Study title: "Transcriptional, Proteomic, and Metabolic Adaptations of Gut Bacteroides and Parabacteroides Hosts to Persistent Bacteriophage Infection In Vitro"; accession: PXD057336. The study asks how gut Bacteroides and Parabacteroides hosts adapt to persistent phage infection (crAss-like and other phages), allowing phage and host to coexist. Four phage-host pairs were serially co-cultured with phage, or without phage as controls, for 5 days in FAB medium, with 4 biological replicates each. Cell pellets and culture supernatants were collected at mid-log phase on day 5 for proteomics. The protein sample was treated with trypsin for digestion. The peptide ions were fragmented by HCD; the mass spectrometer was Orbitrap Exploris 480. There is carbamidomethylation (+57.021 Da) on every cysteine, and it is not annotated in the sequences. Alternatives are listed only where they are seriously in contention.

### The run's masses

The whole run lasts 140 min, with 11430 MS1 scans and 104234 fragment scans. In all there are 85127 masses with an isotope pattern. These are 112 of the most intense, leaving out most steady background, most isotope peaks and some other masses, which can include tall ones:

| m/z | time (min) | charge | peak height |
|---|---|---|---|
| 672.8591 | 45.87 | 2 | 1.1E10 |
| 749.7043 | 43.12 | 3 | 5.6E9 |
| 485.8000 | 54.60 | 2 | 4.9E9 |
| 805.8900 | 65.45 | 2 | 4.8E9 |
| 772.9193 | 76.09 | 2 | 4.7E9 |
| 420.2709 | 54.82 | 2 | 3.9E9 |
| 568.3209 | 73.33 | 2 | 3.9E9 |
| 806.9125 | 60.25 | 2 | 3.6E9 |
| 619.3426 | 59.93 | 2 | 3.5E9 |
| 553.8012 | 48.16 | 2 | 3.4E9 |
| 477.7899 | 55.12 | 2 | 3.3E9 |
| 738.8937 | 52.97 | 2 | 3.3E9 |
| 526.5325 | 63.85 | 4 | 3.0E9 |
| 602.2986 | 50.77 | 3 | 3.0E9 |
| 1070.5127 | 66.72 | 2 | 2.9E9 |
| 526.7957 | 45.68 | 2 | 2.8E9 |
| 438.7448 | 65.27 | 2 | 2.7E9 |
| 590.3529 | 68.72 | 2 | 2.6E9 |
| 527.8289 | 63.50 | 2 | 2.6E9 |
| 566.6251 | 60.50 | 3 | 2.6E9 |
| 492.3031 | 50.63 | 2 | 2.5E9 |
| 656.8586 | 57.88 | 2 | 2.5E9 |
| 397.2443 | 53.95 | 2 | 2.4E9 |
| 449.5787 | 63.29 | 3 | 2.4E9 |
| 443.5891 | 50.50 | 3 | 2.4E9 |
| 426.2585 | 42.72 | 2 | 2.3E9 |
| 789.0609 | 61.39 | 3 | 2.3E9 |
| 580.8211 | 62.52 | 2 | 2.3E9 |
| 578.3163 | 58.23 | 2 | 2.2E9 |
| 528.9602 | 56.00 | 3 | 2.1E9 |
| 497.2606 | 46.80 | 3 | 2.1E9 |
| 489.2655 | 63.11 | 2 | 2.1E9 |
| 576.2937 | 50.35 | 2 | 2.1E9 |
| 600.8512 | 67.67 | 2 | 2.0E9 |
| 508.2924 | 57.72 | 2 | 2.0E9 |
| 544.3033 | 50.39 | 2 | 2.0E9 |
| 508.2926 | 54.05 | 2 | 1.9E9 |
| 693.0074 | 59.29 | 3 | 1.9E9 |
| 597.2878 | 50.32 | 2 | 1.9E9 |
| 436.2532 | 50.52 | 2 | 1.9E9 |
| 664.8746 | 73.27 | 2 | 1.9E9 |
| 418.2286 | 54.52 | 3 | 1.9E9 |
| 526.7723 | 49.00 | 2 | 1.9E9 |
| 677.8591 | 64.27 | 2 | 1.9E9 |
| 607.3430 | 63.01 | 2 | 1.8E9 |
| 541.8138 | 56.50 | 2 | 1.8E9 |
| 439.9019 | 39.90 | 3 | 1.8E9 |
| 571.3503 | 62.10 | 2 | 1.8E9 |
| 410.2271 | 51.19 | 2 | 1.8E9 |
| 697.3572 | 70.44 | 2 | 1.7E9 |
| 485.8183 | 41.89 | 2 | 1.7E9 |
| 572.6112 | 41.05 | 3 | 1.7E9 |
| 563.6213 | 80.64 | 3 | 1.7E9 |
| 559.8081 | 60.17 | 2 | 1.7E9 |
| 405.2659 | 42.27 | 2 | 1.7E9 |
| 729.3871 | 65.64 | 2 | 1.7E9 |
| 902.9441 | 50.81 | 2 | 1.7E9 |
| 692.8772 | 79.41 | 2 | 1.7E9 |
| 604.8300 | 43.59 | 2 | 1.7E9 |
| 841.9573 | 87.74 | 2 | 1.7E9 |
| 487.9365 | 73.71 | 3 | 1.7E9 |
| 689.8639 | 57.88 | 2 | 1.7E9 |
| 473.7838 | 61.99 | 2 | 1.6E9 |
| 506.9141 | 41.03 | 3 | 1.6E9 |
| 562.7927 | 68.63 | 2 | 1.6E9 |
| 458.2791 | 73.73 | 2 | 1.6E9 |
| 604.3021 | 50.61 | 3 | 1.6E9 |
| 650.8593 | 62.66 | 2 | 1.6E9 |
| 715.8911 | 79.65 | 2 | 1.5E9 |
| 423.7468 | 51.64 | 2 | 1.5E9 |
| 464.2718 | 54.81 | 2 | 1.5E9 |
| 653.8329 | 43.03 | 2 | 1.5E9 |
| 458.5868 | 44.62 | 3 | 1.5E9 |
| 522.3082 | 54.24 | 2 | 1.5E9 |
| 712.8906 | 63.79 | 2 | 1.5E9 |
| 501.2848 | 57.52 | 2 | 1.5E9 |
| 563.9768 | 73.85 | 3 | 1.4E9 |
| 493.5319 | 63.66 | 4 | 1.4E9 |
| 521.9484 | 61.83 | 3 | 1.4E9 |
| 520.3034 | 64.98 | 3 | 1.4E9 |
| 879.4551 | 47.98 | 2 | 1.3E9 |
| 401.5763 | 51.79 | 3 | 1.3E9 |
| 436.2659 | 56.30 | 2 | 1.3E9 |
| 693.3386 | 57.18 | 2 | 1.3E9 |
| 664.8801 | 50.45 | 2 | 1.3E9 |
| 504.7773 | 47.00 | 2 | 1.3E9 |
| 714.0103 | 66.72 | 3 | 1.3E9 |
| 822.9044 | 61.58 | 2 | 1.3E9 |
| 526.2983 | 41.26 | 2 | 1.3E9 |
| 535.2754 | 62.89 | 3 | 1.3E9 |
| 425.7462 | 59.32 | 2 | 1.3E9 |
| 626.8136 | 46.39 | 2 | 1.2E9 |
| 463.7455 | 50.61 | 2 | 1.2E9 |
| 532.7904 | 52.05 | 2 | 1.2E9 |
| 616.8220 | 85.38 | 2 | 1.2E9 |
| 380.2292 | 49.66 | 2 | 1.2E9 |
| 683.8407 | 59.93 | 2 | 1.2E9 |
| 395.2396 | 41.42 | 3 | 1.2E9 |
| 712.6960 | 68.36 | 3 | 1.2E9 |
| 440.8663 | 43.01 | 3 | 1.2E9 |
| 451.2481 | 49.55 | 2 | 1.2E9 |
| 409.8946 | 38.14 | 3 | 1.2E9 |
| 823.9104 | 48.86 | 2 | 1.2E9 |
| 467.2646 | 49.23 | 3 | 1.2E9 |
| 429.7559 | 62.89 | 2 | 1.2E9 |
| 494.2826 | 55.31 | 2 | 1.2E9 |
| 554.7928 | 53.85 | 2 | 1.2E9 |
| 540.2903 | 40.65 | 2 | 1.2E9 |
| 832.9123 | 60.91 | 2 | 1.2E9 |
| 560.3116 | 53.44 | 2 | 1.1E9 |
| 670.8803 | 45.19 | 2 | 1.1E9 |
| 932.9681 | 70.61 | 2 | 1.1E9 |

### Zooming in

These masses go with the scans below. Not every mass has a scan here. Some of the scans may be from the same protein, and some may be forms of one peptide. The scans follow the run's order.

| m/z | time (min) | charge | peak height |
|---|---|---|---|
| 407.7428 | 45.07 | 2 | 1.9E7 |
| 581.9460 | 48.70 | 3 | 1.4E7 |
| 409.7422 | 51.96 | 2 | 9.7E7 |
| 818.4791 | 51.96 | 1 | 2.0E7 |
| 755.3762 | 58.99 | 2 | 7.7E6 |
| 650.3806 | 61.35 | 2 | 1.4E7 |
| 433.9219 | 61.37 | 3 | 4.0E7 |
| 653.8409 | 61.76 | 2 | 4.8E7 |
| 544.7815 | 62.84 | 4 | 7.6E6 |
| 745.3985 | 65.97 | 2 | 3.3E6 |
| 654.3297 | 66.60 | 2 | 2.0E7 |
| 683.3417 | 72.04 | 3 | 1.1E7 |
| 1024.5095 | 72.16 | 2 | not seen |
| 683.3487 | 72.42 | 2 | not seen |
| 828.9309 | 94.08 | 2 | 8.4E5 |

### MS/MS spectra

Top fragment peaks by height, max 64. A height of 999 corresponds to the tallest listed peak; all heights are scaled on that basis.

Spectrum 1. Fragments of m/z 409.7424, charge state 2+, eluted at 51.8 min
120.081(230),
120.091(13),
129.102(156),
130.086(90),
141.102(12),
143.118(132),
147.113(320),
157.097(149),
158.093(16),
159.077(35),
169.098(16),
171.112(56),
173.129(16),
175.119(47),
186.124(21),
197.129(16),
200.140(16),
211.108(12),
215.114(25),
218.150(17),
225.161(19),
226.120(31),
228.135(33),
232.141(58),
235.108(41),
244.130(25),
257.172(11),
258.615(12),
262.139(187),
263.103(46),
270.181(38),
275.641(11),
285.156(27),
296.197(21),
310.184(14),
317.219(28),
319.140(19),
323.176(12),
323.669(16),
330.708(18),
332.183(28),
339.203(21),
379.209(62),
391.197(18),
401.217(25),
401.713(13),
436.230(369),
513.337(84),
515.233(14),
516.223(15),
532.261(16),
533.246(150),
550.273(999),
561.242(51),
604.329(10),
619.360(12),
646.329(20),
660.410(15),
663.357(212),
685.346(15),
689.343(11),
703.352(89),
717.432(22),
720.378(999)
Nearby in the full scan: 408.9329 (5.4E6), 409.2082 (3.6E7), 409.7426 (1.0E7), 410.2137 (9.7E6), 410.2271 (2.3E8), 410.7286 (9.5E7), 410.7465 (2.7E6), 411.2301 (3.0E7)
Peptide candidates:
  TGFPVVAK (almost certain, 99%)
Assigned peaks:
120.081(230) (F immonium),
120.091(13) (?),
129.102(156) (y1-H2O),
130.086(90) (y1-NH3),
141.102(12) (?),
143.118(132) (?),
147.113(320) (y1),
157.097(149) (?),
158.093(16) (?),
159.077(35) (b2),
169.098(16) (?),
171.112(56) (?),
173.129(16) (?),
175.119(47) (?),
186.124(21) (?),
197.129(16) (?),
200.140(16) (y2-H2O),
211.108(12) (?),
215.114(25) (?),
218.150(17) (y2),
225.161(19) (?),
226.120(31) (?),
228.135(33) (?),
232.141(58) (?),
235.108(41) (?),
244.130(25) (?),
257.172(11) (y5++),
258.615(12) (?),
262.139(187) (?),
263.103(46) (?),
270.181(38) (?),
275.641(11) (?),
285.156(27) (?),
296.197(21) (?),
310.184(14) (?),
317.219(28) (y3),
319.140(19) (?),
323.176(12) (?),
323.669(16) (?),
330.708(18) (y6++),
332.183(28) (?),
339.203(21) (?),
379.209(62) (?),
391.197(18) (?),
401.217(25) (?),
401.713(13) (?),
436.230(369) (?),
513.337(84) (y5),
515.233(14) (?),
516.223(15) (?),
532.261(16) (?),
533.246(150) (?),
550.273(999) (?),
561.242(51) (?),
604.329(10) (?),
619.360(12) (?),
646.329(20) (?),
660.410(15) (y6),
663.357(212) (?),
685.346(15) (?),
689.343(11) (?),
703.352(89) (?),
717.432(22) (y7),
720.378(999) (?)
Another precursor seems to contribute: VGINGFGR/2 at m/z 410.23, with 157.097 [b2], 175.119 [y1], 232.141 [y2], 270.181 [b3], 379.209 [y3], 436.230 [y4], 550.273 [y5], 663.357 [y6], 720.378 [y7]

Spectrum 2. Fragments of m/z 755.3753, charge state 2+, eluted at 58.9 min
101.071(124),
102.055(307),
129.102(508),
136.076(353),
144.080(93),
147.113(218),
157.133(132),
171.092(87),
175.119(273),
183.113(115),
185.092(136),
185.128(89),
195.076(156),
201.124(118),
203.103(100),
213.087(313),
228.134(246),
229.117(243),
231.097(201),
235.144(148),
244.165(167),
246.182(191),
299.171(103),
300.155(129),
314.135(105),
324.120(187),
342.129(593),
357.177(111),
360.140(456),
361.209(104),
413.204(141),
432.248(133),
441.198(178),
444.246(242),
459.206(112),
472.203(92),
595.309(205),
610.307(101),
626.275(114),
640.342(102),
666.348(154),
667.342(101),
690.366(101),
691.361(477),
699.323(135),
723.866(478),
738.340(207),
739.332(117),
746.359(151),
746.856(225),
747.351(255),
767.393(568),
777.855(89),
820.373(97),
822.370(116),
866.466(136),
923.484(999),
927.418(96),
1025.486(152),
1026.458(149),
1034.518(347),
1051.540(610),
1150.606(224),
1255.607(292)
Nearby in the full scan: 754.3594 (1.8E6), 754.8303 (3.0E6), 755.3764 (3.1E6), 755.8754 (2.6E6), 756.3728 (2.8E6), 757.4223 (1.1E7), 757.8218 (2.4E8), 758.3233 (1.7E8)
Peptide candidates:
  ETEVQGVTAYADVK (almost certain, 99%)
Assigned peaks:
101.071(124) (Q immonium),
102.055(307) (a1),
129.102(508) (y1-H2O),
136.076(353) (Y immonium),
144.080(93) (?),
147.113(218) (y1),
157.133(132) (?),
171.092(87) (?),
175.119(273) (?),
183.113(115) (int VT-H2O),
185.092(136) (?),
185.128(89) (?),
195.076(156) (?),
201.124(118) (int VT),
203.103(100) (a2),
213.087(313) (b2-H2O),
228.134(246) (int VQ),
229.117(243) (int EV),
231.097(201) (b2),
235.144(148) (?),
244.165(167) (?),
246.182(191) (y2),
299.171(103) (?),
300.155(129) (?),
314.135(105) (?),
324.120(187) (?),
342.129(593) (b3-H2O),
357.177(111) (int EVQ),
360.140(456) (b3),
361.209(104) (y3),
413.204(141) (?),
432.248(133) (y4),
441.198(178) (b4-H2O),
444.246(242) (?),
459.206(112) (b4),
472.203(92) (?),
595.309(205) (y5),
610.307(101) (?),
626.275(114) (b6-H2O),
640.342(102) (?),
666.348(154) (y6),
667.342(101) (?),
690.366(101) (?),
691.361(477) (?),
699.323(135) (?),
723.866(478) (?),
738.340(207) (?),
739.332(117) (?),
746.359(151) (?),
746.856(225) (precursor-NH3++),
747.351(255) (precursor-NH3++ 13C),
767.393(568) (y7),
777.855(89) (?),
820.373(97) (?),
822.370(116) (?),
866.466(136) (y8),
923.484(999) (y9),
927.418(96) (?),
1025.486(152) (?),
1026.458(149) (?),
1034.518(347) (y10-NH3),
1051.540(610) (y10),
1150.606(224) (y11),
1255.607(292) (?)

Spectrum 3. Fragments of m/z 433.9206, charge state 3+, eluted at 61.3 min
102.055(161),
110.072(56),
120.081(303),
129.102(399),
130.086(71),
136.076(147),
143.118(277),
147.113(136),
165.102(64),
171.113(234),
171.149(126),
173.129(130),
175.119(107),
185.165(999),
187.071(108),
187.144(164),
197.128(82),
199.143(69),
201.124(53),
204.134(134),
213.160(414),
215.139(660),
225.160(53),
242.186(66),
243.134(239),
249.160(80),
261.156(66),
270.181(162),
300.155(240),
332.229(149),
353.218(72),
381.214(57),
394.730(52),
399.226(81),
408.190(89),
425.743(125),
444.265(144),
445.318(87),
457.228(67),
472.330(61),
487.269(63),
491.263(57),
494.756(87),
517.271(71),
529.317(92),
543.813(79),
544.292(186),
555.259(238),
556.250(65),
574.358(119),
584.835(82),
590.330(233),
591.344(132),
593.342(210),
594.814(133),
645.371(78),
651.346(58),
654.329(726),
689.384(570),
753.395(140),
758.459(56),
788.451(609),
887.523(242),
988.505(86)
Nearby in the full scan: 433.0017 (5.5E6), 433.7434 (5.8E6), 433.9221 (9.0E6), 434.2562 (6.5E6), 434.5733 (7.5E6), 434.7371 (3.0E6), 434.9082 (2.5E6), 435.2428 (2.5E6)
Peptide candidates:
  LEGLVVDELKGK (almost certain, 99%)
Assigned peaks:
102.055(161) (E immonium),
110.072(56) (?),
120.081(303) (?),
129.102(399) (y1-H2O),
130.086(71) (y1-NH3),
136.076(147) (?),
143.118(277) (?),
147.113(136) (y1),
165.102(64) (?),
171.113(234) (?),
171.149(126) (?),
173.129(130) (?),
175.119(107) (?),
185.165(999) (?),
187.071(108) (?),
187.144(164) (?),
197.128(82) (?),
199.143(69) (?),
201.124(53) (?),
204.134(134) (y2),
213.160(414) (?),
215.139(660) (a2),
225.160(53) (?),
242.186(66) (?),
243.134(239) (b2),
249.160(80) (?),
261.156(66) (?),
270.181(162) (int GLV),
300.155(240) (b3),
332.229(149) (y3),
353.218(72) (?),
381.214(57) (?),
394.730(52) (y7++),
399.226(81) (int EGLV),
408.190(89) (?),
425.743(125) (?),
444.265(144) (y8++),
445.318(87) (y4),
457.228(67) (int VDEL),
472.330(61) (?),
487.269(63) (?),
491.263(57) (?),
494.756(87) (?),
517.271(71) (?),
529.317(92) (y10++),
543.813(79) (?),
544.292(186) (?),
555.259(238) (?),
556.250(65) (?),
574.358(119) (y5),
584.835(82) (y11-H2O++),
590.330(233) (?),
591.344(132) (?),
593.342(210) (?),
594.814(133) (?),
645.371(78) (?),
651.346(58) (?),
654.329(726) (?),
689.384(570) (y6),
753.395(140) (?),
758.459(56) (?),
788.451(609) (y7),
887.523(242) (y8),
988.505(86) (?)
Another precursor seems to contribute: LVVFM[Oxidation]NK/2 at m/z 433.74, with 213.160 [b2], 261.156 [y2], 408.190 [y3], 555.259 [y4], 654.329 [y5], 753.395 [y6]

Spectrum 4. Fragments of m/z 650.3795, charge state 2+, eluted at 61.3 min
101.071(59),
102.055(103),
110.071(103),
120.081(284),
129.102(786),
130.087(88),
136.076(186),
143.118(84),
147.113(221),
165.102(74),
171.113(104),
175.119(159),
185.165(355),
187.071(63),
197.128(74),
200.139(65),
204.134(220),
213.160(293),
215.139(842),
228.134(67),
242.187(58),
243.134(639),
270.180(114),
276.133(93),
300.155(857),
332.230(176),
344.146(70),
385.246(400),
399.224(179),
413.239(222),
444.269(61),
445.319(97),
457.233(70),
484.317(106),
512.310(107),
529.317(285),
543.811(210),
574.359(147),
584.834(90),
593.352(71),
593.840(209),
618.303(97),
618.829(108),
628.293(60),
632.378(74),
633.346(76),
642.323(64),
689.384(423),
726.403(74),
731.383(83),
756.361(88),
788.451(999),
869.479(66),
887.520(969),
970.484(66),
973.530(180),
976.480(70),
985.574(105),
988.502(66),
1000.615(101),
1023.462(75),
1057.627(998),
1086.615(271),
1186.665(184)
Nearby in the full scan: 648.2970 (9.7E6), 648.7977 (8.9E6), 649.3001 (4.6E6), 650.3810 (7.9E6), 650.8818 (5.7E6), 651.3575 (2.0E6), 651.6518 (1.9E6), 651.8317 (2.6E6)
The same neutral mass as scan 3, in a different charge state and at about the same time. Shared peaks include that scan's y3, y4, y5, y6, y7, y8, y8++ and y10++.
Peptide candidates:
  LEGLVVDELKGK (almost certain, 99%)
Assigned peaks:
101.071(59) (?),
102.055(103) (E immonium),
110.071(103) (?),
120.081(284) (?),
129.102(786) (y1-H2O),
130.087(88) (y1-NH3),
136.076(186) (?),
143.118(84) (int GL-CO),
147.113(221) (y1),
165.102(74) (?),
171.113(104) (int GL),
175.119(159) (?),
185.165(355) (int LV-CO),
187.071(63) (int EG),
197.128(74) (?),
200.139(65) (?),
204.134(220) (y2),
213.160(293) (int LV),
215.139(842) (a2),
228.134(67) (?),
242.187(58) (int LK),
243.134(639) (b2),
270.180(114) (int GLV),
276.133(93) (?),
300.155(857) (b3),
332.230(176) (y3),
344.146(70) (int VDE),
385.246(400) (a4),
399.224(179) (int EGLV),
413.239(222) (b4),
444.269(61) (y8++),
445.319(97) (y4),
457.233(70) (int VDEL),
484.317(106) (a5),
512.310(107) (b5),
529.317(285) (y10++),
543.811(210) (?),
574.359(147) (y5),
584.834(90) (y11-H2O++),
593.352(71) (?),
593.840(209) (y11++),
618.303(97) (?),
618.829(108) (?),
628.293(60) (?),
632.378(74) (?),
633.346(76) (?),
642.323(64) (?),
689.384(423) (y6),
726.403(74) (b7),
731.383(83) (?),
756.361(88) (?),
788.451(999) (y7),
869.479(66) (?),
887.520(969) (y8),
970.484(66) (?),
973.530(180) (?),
976.480(70) (?),
985.574(105) (?),
988.502(66) (?),
1000.615(101) (y9),
1023.462(75) (?),
1057.627(998) (y10),
1086.615(271) (?),
1186.665(184) (y11)

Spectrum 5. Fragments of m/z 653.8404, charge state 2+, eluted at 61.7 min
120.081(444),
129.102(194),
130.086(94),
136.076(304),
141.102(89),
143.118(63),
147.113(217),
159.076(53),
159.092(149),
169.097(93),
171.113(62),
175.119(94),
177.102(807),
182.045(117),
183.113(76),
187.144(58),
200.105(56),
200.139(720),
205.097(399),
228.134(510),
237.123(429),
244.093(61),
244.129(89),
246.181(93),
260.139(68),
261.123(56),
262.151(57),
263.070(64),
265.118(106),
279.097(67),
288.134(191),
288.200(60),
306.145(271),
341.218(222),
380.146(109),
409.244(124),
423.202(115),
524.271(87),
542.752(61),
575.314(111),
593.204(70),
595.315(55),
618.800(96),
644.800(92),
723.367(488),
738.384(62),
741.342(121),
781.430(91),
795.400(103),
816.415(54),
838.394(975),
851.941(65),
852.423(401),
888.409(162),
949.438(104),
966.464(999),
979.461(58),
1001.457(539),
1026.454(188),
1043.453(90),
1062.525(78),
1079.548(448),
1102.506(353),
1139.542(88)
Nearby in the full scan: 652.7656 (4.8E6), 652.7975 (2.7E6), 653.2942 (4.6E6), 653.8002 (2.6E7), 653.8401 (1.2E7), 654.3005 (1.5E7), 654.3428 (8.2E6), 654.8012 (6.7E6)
Peptide candidates:
  NLINGGYTGELR (almost certain, 99%)
Assigned peaks:
120.081(444) (?),
129.102(194) (?),
130.086(94) (?),
136.076(304) (Y immonium),
141.102(89) (?),
143.118(63) (?),
147.113(217) (?),
159.076(53) (?),
159.092(149) (?),
169.097(93) (?),
171.113(62) (?),
175.119(94) (y1),
177.102(807) (?),
182.045(117) (?),
183.113(76) (?),
187.144(58) (?),
200.105(56) (?),
200.139(720) (a2),
205.097(399) (?),
228.134(510) (b2),
237.123(429) (?),
244.093(61) (?),
244.129(89) (?),
246.181(93) (?),
260.139(68) (?),
261.123(56) (?),
262.151(57) (?),
263.070(64) (?),
265.118(106) (?),
279.097(67) (?),
288.134(191) (?),
288.200(60) (y2),
306.145(271) (?),
341.218(222) (b3),
380.146(109) (?),
409.244(124) (?),
423.202(115) (?),
524.271(87) (?),
542.752(61) (?),
575.314(111) (y5),
593.204(70) (?),
595.315(55) (?),
618.800(96) (?),
644.800(92) (?),
723.367(488) (?),
738.384(62) (y6),
741.342(121) (?),
781.430(91) (?),
795.400(103) (y7),
816.415(54) (?),
838.394(975) (?),
851.941(65) (?),
852.423(401) (y8),
888.409(162) (?),
949.438(104) (y9-NH3),
966.464(999) (y9),
979.461(58) (?),
1001.457(539) (?),
1026.454(188) (?),
1043.453(90) (?),
1062.525(78) (y10-NH3),
1079.548(448) (y10),
1102.506(353) (?),
1139.542(88) (?)
Another precursor seems to contribute: GFTYDAGADYVK/2 at m/z 653.80, with 147.113 [y1], 205.097 [b2], 246.181 [y2], 306.145 [b3], 409.244 [y3], 524.271 [y4], 723.367 [y7], 838.394 [y8], 1001.457 [y9], 1102.506 [y10]

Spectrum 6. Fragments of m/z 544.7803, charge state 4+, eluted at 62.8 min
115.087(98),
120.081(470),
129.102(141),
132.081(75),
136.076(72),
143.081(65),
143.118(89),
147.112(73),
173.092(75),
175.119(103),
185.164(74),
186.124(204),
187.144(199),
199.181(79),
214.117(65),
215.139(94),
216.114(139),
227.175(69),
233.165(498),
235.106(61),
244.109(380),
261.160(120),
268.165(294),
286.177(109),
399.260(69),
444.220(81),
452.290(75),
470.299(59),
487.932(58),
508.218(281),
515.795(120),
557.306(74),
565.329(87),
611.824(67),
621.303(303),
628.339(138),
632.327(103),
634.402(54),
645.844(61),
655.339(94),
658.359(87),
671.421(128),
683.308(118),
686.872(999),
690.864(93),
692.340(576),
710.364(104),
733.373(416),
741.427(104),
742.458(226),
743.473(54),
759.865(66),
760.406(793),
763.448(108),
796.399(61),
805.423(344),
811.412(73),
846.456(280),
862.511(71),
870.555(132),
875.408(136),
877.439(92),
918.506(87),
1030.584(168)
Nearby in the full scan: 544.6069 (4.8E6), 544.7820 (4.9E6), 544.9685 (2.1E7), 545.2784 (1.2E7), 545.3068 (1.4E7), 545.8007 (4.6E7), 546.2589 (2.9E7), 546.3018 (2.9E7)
Peptide candidates:
  AASSHTGAIASSDSAVEALFRK (highly likely, 90%)
Assigned peaks:
115.087(98) (a2),
120.081(470) (F immonium),
129.102(141) (y1-H2O),
132.081(75) (?),
136.076(72) (?),
143.081(65) (b2),
143.118(89) (?),
147.112(73) (y1),
173.092(75) (?),
175.119(103) (?),
185.164(74) (?),
186.124(204) (?),
187.144(199) (?),
199.181(79) (?),
214.117(65) (?),
215.139(94) (?),
216.114(139) (?),
227.175(69) (?),
233.165(498) (?),
235.106(61) (?),
244.109(380) (?),
261.160(120) (?),
268.165(294) (?),
286.177(109) (?),
399.260(69) (?),
444.220(81) (?),
452.290(75) (?),
470.299(59) (?),
487.932(58) (?),
508.218(281) (?),
515.795(120) (?),
557.306(74) (?),
565.329(87) (?),
611.824(67) (y11++),
621.303(303) (?),
628.339(138) (?),
632.327(103) (?),
634.402(54) (y5),
645.844(61) (?),
655.339(94) (y12++),
658.359(87) (?),
671.421(128) (?),
683.308(118) (b8),
686.872(999) (?),
690.864(93) (y13++),
692.340(576) (?),
710.364(104) (?),
733.373(416) (?),
741.427(104) (?),
742.458(226) (?),
743.473(54) (?),
759.865(66) (?),
760.406(793) (?),
763.448(108) (y6),
796.399(61) (b9),
805.423(344) (?),
811.412(73) (?),
846.456(280) (?),
862.511(71) (y7),
870.555(132) (?),
875.408(136) (?),
877.439(92) (?),
918.506(87) (?),
1030.584(168) (?)
Another precursor seems to contribute: IFGGEVCKAGNIIVR/3 at m/z 544.97, with 175.119 [y1], 261.160 [b2], 671.421 [y6], 742.458 [y7], 870.555 [y8], 1030.584 [y9]

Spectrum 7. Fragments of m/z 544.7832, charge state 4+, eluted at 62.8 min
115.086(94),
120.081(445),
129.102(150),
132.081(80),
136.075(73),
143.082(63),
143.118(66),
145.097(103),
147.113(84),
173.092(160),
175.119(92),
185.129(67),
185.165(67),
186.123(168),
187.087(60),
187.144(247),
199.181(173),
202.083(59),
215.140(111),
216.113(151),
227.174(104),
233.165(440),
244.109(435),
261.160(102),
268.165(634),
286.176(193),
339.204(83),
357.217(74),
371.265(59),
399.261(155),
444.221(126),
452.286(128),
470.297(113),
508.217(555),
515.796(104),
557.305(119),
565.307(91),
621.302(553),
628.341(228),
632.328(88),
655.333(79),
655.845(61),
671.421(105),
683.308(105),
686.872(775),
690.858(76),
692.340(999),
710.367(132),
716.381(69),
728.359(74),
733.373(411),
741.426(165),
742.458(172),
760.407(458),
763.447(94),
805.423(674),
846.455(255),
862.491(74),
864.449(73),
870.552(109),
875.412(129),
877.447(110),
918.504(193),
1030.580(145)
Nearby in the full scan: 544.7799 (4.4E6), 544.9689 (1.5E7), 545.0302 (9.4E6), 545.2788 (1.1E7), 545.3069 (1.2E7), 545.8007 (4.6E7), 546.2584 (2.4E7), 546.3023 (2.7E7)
Same precursor as scan 6 and at about the same time. The peaks in common include scan 6's b2, b8, y1, y6, y12++ and y13++.
Peptide candidates:
  AASSHTGAIASSDSAVEALFRK (highly likely, 90%)
Assigned peaks:
115.086(94) (a2),
120.081(445) (F immonium),
129.102(150) (y1-H2O),
132.081(80) (?),
136.075(73) (?),
143.082(63) (b2),
143.118(66) (?),
145.097(103) (?),
147.113(84) (y1),
173.092(160) (?),
175.119(92) (?),
185.129(67) (?),
185.165(67) (?),
186.123(168) (?),
187.087(60) (?),
187.144(247) (?),
199.181(173) (?),
202.083(59) (?),
215.140(111) (?),
216.113(151) (?),
227.174(104) (?),
233.165(440) (?),
244.109(435) (?),
261.160(102) (?),
268.165(634) (?),
286.176(193) (?),
339.204(83) (?),
357.217(74) (?),
371.265(59) (?),
399.261(155) (?),
444.221(126) (?),
452.286(128) (?),
470.297(113) (?),
508.217(555) (?),
515.796(104) (?),
557.305(119) (?),
565.307(91) (?),
621.302(553) (?),
628.341(228) (?),
632.328(88) (?),
655.333(79) (y12++),
655.845(61) (?),
671.421(105) (?),
683.308(105) (b8),
686.872(775) (?),
690.858(76) (y13++),
692.340(999) (?),
710.367(132) (?),
716.381(69) (?),
728.359(74) (?),
733.373(411) (?),
741.426(165) (?),
742.458(172) (?),
760.407(458) (?),
763.447(94) (y6),
805.423(674) (?),
846.455(255) (?),
862.491(74) (?),
864.449(73) (?),
870.552(109) (?),
875.412(129) (?),
877.447(110) (?),
918.504(193) (?),
1030.580(145) (?)
Another precursor seems to contribute: IFGGEVCKAGNIIVR/3 at m/z 544.97, with 175.119 [y1], 261.160 [b2], 671.421 [y6], 742.458 [y7], 870.552 [y8], 1030.580 [y9]

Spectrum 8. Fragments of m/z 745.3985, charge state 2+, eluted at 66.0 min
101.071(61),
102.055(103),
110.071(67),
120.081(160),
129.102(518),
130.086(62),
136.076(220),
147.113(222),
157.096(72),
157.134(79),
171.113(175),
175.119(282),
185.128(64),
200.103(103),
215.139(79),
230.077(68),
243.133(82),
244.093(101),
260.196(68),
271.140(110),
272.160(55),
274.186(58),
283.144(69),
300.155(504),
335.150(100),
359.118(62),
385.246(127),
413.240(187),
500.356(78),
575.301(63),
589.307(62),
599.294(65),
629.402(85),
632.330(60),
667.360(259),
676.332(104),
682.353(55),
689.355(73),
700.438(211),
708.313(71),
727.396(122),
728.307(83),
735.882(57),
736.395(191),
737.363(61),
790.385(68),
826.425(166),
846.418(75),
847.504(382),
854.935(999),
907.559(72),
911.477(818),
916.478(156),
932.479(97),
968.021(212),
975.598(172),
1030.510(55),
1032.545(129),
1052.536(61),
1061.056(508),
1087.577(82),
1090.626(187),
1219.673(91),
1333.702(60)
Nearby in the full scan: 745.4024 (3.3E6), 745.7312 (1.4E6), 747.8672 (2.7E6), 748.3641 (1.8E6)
Peptide candidates:
  GVNEDKFAEIIVR (highly likely, 90%)
Assigned peaks:
101.071(61) (?),
102.055(103) (E immonium),
110.071(67) (?),
120.081(160) (F immonium),
129.102(518) (a2),
130.086(62) (?),
136.076(220) (?),
147.113(222) (?),
157.096(72) (b2),
157.134(79) (?),
171.113(175) (?),
175.119(282) (y1),
185.128(64) (?),
200.103(103) (?),
215.139(79) (?),
230.077(68) (?),
243.133(82) (?),
244.093(101) (?),
260.196(68) (?),
271.140(110) (b3),
272.160(55) (?),
274.186(58) (y2),
283.144(69) (?),
300.155(504) (?),
335.150(100) (?),
359.118(62) (int NED),
385.246(127) (?),
413.240(187) (?),
500.356(78) (y4),
575.301(63) (?),
589.307(62) (?),
599.294(65) (?),
629.402(85) (y5),
632.330(60) (?),
667.360(259) (y11++),
676.332(104) (?),
682.353(55) (?),
689.355(73) (?),
700.438(211) (y6),
708.313(71) (?),
727.396(122) (?),
728.307(83) (?),
735.882(57) (?),
736.395(191) (precursor-H2O++),
737.363(61) (?),
790.385(68) (b7),
826.425(166) (?),
846.418(75) (?),
847.504(382) (y7),
854.935(999) (?),
907.559(72) (?),
911.477(818) (?),
916.478(156) (?),
932.479(97) (?),
968.021(212) (?),
975.598(172) (y8),
1030.510(55) (?),
1032.545(129) (?),
1052.536(61) (?),
1061.056(508) (?),
1087.577(82) (?),
1090.626(187) (y9),
1219.673(91) (y10),
1333.702(60) (y11)

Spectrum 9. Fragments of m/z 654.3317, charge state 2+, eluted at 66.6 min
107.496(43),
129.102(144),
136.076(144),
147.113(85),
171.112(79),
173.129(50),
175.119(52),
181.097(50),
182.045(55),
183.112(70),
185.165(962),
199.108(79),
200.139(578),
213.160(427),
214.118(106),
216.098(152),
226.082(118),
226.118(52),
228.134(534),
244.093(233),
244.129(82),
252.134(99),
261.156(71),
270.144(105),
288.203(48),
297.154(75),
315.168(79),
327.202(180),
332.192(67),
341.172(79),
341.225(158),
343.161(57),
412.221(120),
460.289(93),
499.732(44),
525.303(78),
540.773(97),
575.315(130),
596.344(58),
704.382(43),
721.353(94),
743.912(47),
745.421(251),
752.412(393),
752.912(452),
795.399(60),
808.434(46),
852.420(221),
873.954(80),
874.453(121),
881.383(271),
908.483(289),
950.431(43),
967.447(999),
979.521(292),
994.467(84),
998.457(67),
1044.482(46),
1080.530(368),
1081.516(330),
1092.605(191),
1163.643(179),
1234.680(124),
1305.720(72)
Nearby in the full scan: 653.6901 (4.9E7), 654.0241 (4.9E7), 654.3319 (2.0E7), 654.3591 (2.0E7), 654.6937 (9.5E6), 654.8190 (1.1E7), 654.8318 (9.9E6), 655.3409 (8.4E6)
Against scan 5, the neutral mass is about 0.98 Da heavier. Recurring here: that scan's b2, y1, y2, y5, y7 and y8. Shifted by that mass: that scan's y9 to 967.447, y10 to 1080.530.
Peptide candidates:
  NLIN[Deamidated]GGYTGELR (almost certain, 99%)
Assigned peaks:
107.496(43) (?),
129.102(144) (?),
136.076(144) (Y immonium),
147.113(85) (?),
171.112(79) (?),
173.129(50) (?),
175.119(52) (y1),
181.097(50) (?),
182.045(55) (?),
183.112(70) (?),
185.165(962) (?),
199.108(79) (?),
200.139(578) (a2),
213.160(427) (?),
214.118(106) (?),
216.098(152) (?),
226.082(118) (?),
226.118(52) (?),
228.134(534) (b2),
244.093(233) (?),
244.129(82) (?),
252.134(99) (?),
261.156(71) (?),
270.144(105) (?),
288.203(48) (y2),
297.154(75) (?),
315.168(79) (?),
327.202(180) (?),
332.192(67) (?),
341.172(79) (?),
341.225(158) (?),
343.161(57) (int IN[Deamidated]GG),
412.221(120) (?),
460.289(93) (?),
499.732(44) (?),
525.303(78) (?),
540.773(97) (y10++),
575.315(130) (y5),
596.344(58) (?),
704.382(43) (?),
721.353(94) (y6-NH3),
743.912(47) (?),
745.421(251) (?),
752.412(393) (?),
752.912(452) (?),
795.399(60) (y7),
808.434(46) (?),
852.420(221) (y8),
873.954(80) (?),
874.453(121) (?),
881.383(271) (?),
908.483(289) (?),
950.431(43) (?),
967.447(999) (y9),
979.521(292) (?),
994.467(84) (?),
998.457(67) (?),
1044.482(46) (?),
1080.530(368) (y10),
1081.516(330) (?),
1092.605(191) (?),
1163.643(179) (?),
1234.680(124) (?),
1305.720(72) (?)

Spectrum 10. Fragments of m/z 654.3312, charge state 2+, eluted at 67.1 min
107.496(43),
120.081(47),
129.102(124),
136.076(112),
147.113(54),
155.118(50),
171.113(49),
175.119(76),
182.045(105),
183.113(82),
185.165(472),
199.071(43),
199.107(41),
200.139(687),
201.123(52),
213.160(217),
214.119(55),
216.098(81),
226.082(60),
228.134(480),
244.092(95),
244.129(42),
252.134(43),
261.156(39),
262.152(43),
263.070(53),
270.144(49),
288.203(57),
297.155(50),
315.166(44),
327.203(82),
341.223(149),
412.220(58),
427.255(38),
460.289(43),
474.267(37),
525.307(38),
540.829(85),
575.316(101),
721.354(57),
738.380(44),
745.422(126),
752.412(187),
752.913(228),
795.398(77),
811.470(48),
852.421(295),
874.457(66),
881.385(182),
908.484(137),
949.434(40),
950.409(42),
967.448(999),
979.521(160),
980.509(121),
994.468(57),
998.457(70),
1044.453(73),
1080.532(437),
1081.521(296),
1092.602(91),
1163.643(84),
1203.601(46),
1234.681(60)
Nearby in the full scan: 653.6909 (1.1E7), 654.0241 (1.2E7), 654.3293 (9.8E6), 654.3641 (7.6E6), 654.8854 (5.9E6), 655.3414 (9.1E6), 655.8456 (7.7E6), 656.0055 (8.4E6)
The same precursor as scan 9 and at about the same time. The peaks in common include that scan's b2, y1, y2, y5, y7, y8, y9 and y10.
Peptide candidates:
  NLIN[Deamidated]GGYTGELR (almost certain, 99%)
Assigned peaks:
107.496(43) (?),
120.081(47) (?),
129.102(124) (?),
136.076(112) (Y immonium),
147.113(54) (?),
155.118(50) (?),
171.113(49) (?),
175.119(76) (y1),
182.045(105) (?),
183.113(82) (?),
185.165(472) (?),
199.071(43) (?),
199.107(41) (?),
200.139(687) (a2),
201.123(52) (?),
213.160(217) (?),
214.119(55) (?),
216.098(81) (?),
226.082(60) (?),
228.134(480) (b2),
244.092(95) (?),
244.129(42) (?),
252.134(43) (?),
261.156(39) (?),
262.152(43) (?),
263.070(53) (?),
270.144(49) (?),
288.203(57) (y2),
297.155(50) (?),
315.166(44) (?),
327.203(82) (?),
341.223(149) (b3),
412.220(58) (?),
427.255(38) (?),
460.289(43) (?),
474.267(37) (y4),
525.307(38) (?),
540.829(85) (?),
575.316(101) (y5),
721.354(57) (y6-NH3),
738.380(44) (y6),
745.422(126) (?),
752.412(187) (?),
752.913(228) (?),
795.398(77) (y7),
811.470(48) (?),
852.421(295) (y8),
874.457(66) (?),
881.385(182) (?),
908.484(137) (?),
949.434(40) (y9-H2O),
950.409(42) (?),
967.448(999) (y9),
979.521(160) (?),
980.509(121) (?),
994.468(57) (?),
998.457(70) (?),
1044.453(73) (?),
1080.532(437) (y10),
1081.521(296) (?),
1092.602(91) (?),
1163.643(84) (?),
1203.601(46) (?),
1234.681(60) (?)

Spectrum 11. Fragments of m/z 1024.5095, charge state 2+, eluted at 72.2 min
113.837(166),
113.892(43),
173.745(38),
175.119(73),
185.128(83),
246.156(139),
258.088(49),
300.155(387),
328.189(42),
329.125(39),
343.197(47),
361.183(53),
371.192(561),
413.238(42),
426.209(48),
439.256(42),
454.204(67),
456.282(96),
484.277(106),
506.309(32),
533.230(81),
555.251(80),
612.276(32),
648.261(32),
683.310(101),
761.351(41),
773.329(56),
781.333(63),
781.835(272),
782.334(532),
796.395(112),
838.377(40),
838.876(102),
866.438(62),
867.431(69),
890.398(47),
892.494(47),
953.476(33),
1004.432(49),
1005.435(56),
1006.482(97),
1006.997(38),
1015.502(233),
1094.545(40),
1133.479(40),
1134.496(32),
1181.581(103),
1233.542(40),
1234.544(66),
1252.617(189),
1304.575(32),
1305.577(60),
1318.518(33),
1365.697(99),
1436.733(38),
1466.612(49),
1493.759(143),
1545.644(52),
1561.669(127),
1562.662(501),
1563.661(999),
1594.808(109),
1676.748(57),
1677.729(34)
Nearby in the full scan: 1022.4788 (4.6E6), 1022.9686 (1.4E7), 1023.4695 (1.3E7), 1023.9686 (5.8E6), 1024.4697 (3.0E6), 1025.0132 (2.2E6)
Against scan 6, this peptide measures about 128.09 Da lighter. The peaks in common include scan 6's b8 and b9. Shifted by that mass: that scan's y5 to 506.309 (y4 here).
Peptide candidates:
  AASSHTGAIASSDSAVEALFR (almost certain, 99%)
Assigned peaks:
113.837(166) (?),
113.892(43) (?),
173.745(38) (?),
175.119(73) (y1),
185.128(83) (?),
246.156(139) (?),
258.088(49) (?),
300.155(387) (int AVE),
328.189(42) (?),
329.125(39) (?),
343.197(47) (int TGAI),
361.183(53) (?),
371.192(561) (int AVEA),
413.238(42) (int VEAL),
426.209(48) (a5),
439.256(42) (?),
454.204(67) (b5),
456.282(96) (?),
484.277(106) (?),
506.309(32) (y4),
533.230(81) (?),
555.251(80) (b6),
612.276(32) (b7),
648.261(32) (?),
683.310(101) (b8),
761.351(41) (?),
773.329(56) (?),
781.333(63) (?),
781.835(272) (?),
782.334(532) (?),
796.395(112) (b9),
838.377(40) (?),
838.876(102) (?),
866.438(62) (y17++),
867.431(69) (b10),
890.398(47) (?),
892.494(47) (y8),
953.476(33) (y19++),
1004.432(49) (?),
1005.435(56) (?),
1006.482(97) (?),
1006.997(38) (?),
1015.502(233) (precursor-H2O++),
1094.545(40) (y10),
1133.479(40) (?),
1134.496(32) (?),
1181.581(103) (y11),
1233.542(40) (?),
1234.544(66) (?),
1252.617(189) (y12),
1304.575(32) (?),
1305.577(60) (?),
1318.518(33) (?),
1365.697(99) (y13),
1436.733(38) (y14),
1466.612(49) (?),
1493.759(143) (y15),
1545.644(52) (?),
1561.669(127) (?),
1562.662(501) (?),
1563.661(999) (?),
1594.808(109) (y16),
1676.748(57) (?),
1677.729(34) (?)

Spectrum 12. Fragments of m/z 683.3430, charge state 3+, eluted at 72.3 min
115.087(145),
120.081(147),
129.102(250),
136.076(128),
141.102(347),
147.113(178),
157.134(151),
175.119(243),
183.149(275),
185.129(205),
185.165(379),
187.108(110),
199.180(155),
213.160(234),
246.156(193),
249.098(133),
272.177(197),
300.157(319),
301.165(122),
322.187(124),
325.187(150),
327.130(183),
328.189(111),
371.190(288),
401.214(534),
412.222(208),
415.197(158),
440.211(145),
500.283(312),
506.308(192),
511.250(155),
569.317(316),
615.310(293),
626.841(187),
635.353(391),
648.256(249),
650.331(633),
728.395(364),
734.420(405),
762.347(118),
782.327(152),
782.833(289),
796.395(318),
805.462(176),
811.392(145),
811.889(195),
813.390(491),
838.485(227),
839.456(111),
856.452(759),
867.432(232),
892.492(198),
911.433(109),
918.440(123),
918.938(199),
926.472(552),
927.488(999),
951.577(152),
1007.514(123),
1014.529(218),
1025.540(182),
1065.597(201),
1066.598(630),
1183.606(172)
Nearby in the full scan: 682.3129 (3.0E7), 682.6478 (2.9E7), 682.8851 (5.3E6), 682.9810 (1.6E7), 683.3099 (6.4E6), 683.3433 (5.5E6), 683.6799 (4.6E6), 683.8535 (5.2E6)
The same neutral mass as scan 11, at another charge and at about the same time. Shared peaks include that scan's b9, b10, y1, y4 and y8.
Peptide candidates:
  AASSHTGAIASSDSAVEALFR (almost certain, 99%)
Assigned peaks:
115.087(145) (a2),
120.081(147) (F immonium),
129.102(250) (?),
136.076(128) (?),
141.102(347) (?),
147.113(178) (?),
157.134(151) (?),
175.119(243) (y1),
183.149(275) (?),
185.129(205) (?),
185.165(379) (?),
187.108(110) (?),
199.180(155) (?),
213.160(234) (?),
246.156(193) (?),
249.098(133) (?),
272.177(197) (?),
300.157(319) (?),
301.165(122) (?),
322.187(124) (y2),
325.187(150) (?),
327.130(183) (?),
328.189(111) (?),
371.190(288) (?),
401.214(534) (?),
412.222(208) (?),
415.197(158) (?),
440.211(145) (?),
500.283(312) (?),
506.308(192) (y4),
511.250(155) (?),
569.317(316) (?),
615.310(293) (?),
626.841(187) (?),
635.353(391) (y5),
648.256(249) (?),
650.331(633) (?),
728.395(364) (?),
734.420(405) (y6),
762.347(118) (?),
782.327(152) (?),
782.833(289) (?),
796.395(318) (b9),
805.462(176) (y7),
811.392(145) (?),
811.889(195) (?),
813.390(491) (?),
838.485(227) (?),
839.456(111) (?),
856.452(759) (?),
867.432(232) (b10),
892.492(198) (y8),
911.433(109) (?),
918.440(123) (?),
918.938(199) (?),
926.472(552) (?),
927.488(999) (?),
951.577(152) (?),
1007.514(123) (y9),
1014.529(218) (?),
1025.540(182) (?),
1065.597(201) (?),
1066.598(630) (?),
1183.606(172) (?)

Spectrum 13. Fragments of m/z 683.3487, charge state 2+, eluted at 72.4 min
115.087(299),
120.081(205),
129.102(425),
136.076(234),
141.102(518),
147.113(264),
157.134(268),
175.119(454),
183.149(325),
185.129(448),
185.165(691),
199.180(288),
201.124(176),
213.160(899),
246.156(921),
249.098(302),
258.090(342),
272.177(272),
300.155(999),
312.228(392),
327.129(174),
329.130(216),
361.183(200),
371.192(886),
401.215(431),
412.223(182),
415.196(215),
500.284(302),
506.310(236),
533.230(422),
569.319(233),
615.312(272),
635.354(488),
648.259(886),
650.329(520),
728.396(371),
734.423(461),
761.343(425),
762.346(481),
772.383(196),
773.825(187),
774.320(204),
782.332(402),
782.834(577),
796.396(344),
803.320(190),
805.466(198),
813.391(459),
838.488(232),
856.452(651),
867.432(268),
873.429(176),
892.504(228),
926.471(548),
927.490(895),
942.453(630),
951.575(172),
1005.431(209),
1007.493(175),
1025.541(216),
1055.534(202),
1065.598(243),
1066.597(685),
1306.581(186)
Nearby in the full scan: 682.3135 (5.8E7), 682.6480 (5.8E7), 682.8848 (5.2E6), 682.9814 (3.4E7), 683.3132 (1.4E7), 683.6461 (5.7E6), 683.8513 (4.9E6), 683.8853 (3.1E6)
Compared with scan 12, this peptide measures about 682.32 Da lighter. Recurring here: scan 12's y1, y4, y5, y6 and y7.
Peptide candidates:
  IASSDSAVEALFR (highly likely, 90%)
Assigned peaks:
115.087(299) (?),
120.081(205) (F immonium),
129.102(425) (?),
136.076(234) (?),
141.102(518) (?),
147.113(264) (?),
157.134(268) (a2),
175.119(454) (y1),
183.149(325) (?),
185.129(448) (b2),
185.165(691) (?),
199.180(288) (?),
201.124(176) (?),
213.160(899) (?),
246.156(921) (?),
249.098(302) (?),
258.090(342) (?),
272.177(272) (?),
300.155(999) (?),
312.228(392) (?),
327.129(174) (?),
329.130(216) (?),
361.183(200) (?),
371.192(886) (?),
401.215(431) (?),
412.223(182) (?),
415.196(215) (?),
500.284(302) (?),
506.310(236) (y4),
533.230(422) (?),
569.319(233) (?),
615.312(272) (?),
635.354(488) (y5),
648.259(886) (?),
650.329(520) (?),
728.396(371) (?),
734.423(461) (y6),
761.343(425) (?),
762.346(481) (?),
772.383(196) (?),
773.825(187) (?),
774.320(204) (?),
782.332(402) (?),
782.834(577) (?),
796.396(344) (?),
803.320(190) (?),
805.466(198) (y7),
813.391(459) (?),
838.488(232) (?),
856.452(651) (?),
867.432(268) (?),
873.429(176) (?),
892.504(228) (?),
926.471(548) (?),
927.490(895) (?),
942.453(630) (?),
951.575(172) (?),
1005.431(209) (?),
1007.493(175) (?),
1025.541(216) (?),
1055.534(202) (?),
1065.598(243) (?),
1066.597(685) (?),
1306.581(186) (?)

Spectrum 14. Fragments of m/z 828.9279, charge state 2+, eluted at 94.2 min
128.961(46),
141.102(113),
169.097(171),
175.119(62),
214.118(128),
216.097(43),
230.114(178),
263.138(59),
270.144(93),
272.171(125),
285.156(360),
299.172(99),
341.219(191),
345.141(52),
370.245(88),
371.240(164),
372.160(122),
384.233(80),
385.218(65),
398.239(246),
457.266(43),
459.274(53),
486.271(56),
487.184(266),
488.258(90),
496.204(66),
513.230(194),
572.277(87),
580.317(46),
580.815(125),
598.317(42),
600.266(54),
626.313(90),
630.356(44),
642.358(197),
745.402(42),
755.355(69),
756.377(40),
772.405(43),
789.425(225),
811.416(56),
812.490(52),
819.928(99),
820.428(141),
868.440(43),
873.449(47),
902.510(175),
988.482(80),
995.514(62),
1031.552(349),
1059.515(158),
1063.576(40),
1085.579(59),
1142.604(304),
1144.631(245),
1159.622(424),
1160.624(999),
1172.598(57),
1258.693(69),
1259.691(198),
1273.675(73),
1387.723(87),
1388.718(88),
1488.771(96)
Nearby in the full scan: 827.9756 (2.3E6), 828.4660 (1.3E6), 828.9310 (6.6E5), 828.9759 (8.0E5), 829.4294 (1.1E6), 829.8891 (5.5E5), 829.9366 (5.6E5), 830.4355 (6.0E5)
Peptide candidates:
  PATNEIELFGVDVPR (almost certain, 99%)
Assigned peaks:
128.961(46) (?),
141.102(113) (a2),
169.097(171) (b2),
175.119(62) (y1),
214.118(128) (?),
216.097(43) (?),
230.114(178) (?),
263.138(59) (?),
270.144(93) (b3),
272.171(125) (y2),
285.156(360) (?),
299.172(99) (?),
341.219(191) (?),
345.141(52) (int TNE),
370.245(88) (?),
371.240(164) (y3),
372.160(122) (?),
384.233(80) (?),
385.218(65) (?),
398.239(246) (?),
457.266(43) (?),
459.274(53) (?),
486.271(56) (y4),
487.184(266) (?),
488.258(90) (?),
496.204(66) (b5-NH3),
513.230(194) (b5),
572.277(87) (?),
580.317(46) (?),
580.815(125) (?),
598.317(42) (a6),
600.266(54) (?),
626.313(90) (b6),
630.356(44) (?),
642.358(197) (y6),
745.402(42) (?),
755.355(69) (b7),
756.377(40) (?),
772.405(43) (y7-NH3),
789.425(225) (y7),
811.416(56) (?),
812.490(52) (?),
819.928(99) (precursor-H2O++),
820.428(141) (precursor-NH3++),
868.440(43) (b8),
873.449(47) (?),
902.510(175) (y8),
988.482(80) (?),
995.514(62) (?),
1031.552(349) (y9),
1059.515(158) (?),
1063.576(40) (?),
1085.579(59) (?),
1142.604(304) (?),
1144.631(245) (y10),
1159.622(424) (?),
1160.624(999) (?),
1172.598(57) (?),
1258.693(69) (?),
1259.691(198) (?),
1273.675(73) (y11),
1387.723(87) (y12),
1388.718(88) (y12 13C),
1488.771(96) (y13)

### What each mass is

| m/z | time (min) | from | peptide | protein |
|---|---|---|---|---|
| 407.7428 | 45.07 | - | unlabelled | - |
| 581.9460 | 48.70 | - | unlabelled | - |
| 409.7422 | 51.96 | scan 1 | TGFPVVAK | CoA-binding protein (A0AAQ0LK12) |
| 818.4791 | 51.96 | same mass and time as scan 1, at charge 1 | TGFPVVAK | CoA-binding protein (A0AAQ0LK12) |
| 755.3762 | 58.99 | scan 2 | ETEVQGVTAYADVK | CoA-binding protein (A0AAQ0LK12) |
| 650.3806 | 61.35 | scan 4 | LEGLVVDELKGK | CoA-binding protein (A0AAQ0LK12) |
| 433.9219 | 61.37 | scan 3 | LEGLVVDELKGK | CoA-binding protein (A0AAQ0LK12) |
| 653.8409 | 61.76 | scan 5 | NLINGGYTGELR | CoA-binding protein (A0AAQ0LK12) |
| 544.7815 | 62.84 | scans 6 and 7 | AASSHTGAIASSDSAVEALFRK | CoA-binding protein (A0AAQ0LK12) |
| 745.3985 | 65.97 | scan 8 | GVNEDKFAEIIVR | CoA-binding protein (A0AAQ0LK12) |
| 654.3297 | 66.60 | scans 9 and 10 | NLIN[Deamidated]GGYTGELR | CoA-binding protein (A0AAQ0LK12) |
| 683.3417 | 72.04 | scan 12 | AASSHTGAIASSDSAVEALFR | CoA-binding protein (A0AAQ0LK12) |
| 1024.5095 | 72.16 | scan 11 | AASSHTGAIASSDSAVEALFR | CoA-binding protein (A0AAQ0LK12) |
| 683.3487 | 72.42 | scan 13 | IASSDSAVEALFR | CoA-binding protein (A0AAQ0LK12) |
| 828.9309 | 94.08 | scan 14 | PATNEIELFGVDVPR | CoA-binding protein (A0AAQ0LK12) |

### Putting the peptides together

- Scans 1, 2, 3, 4, 5, 6, 7, 8, 9, 10, 11, 12, 13 and 14: 9 peptides of CoA-binding protein (DWX27_20995, A0AAQ0LK12, Bacteroides intestinalis). These scans cover residues 31-42, 48-61, 254-275, 331-342, 455-469, 518-525 and 637-649 of its 687 residues.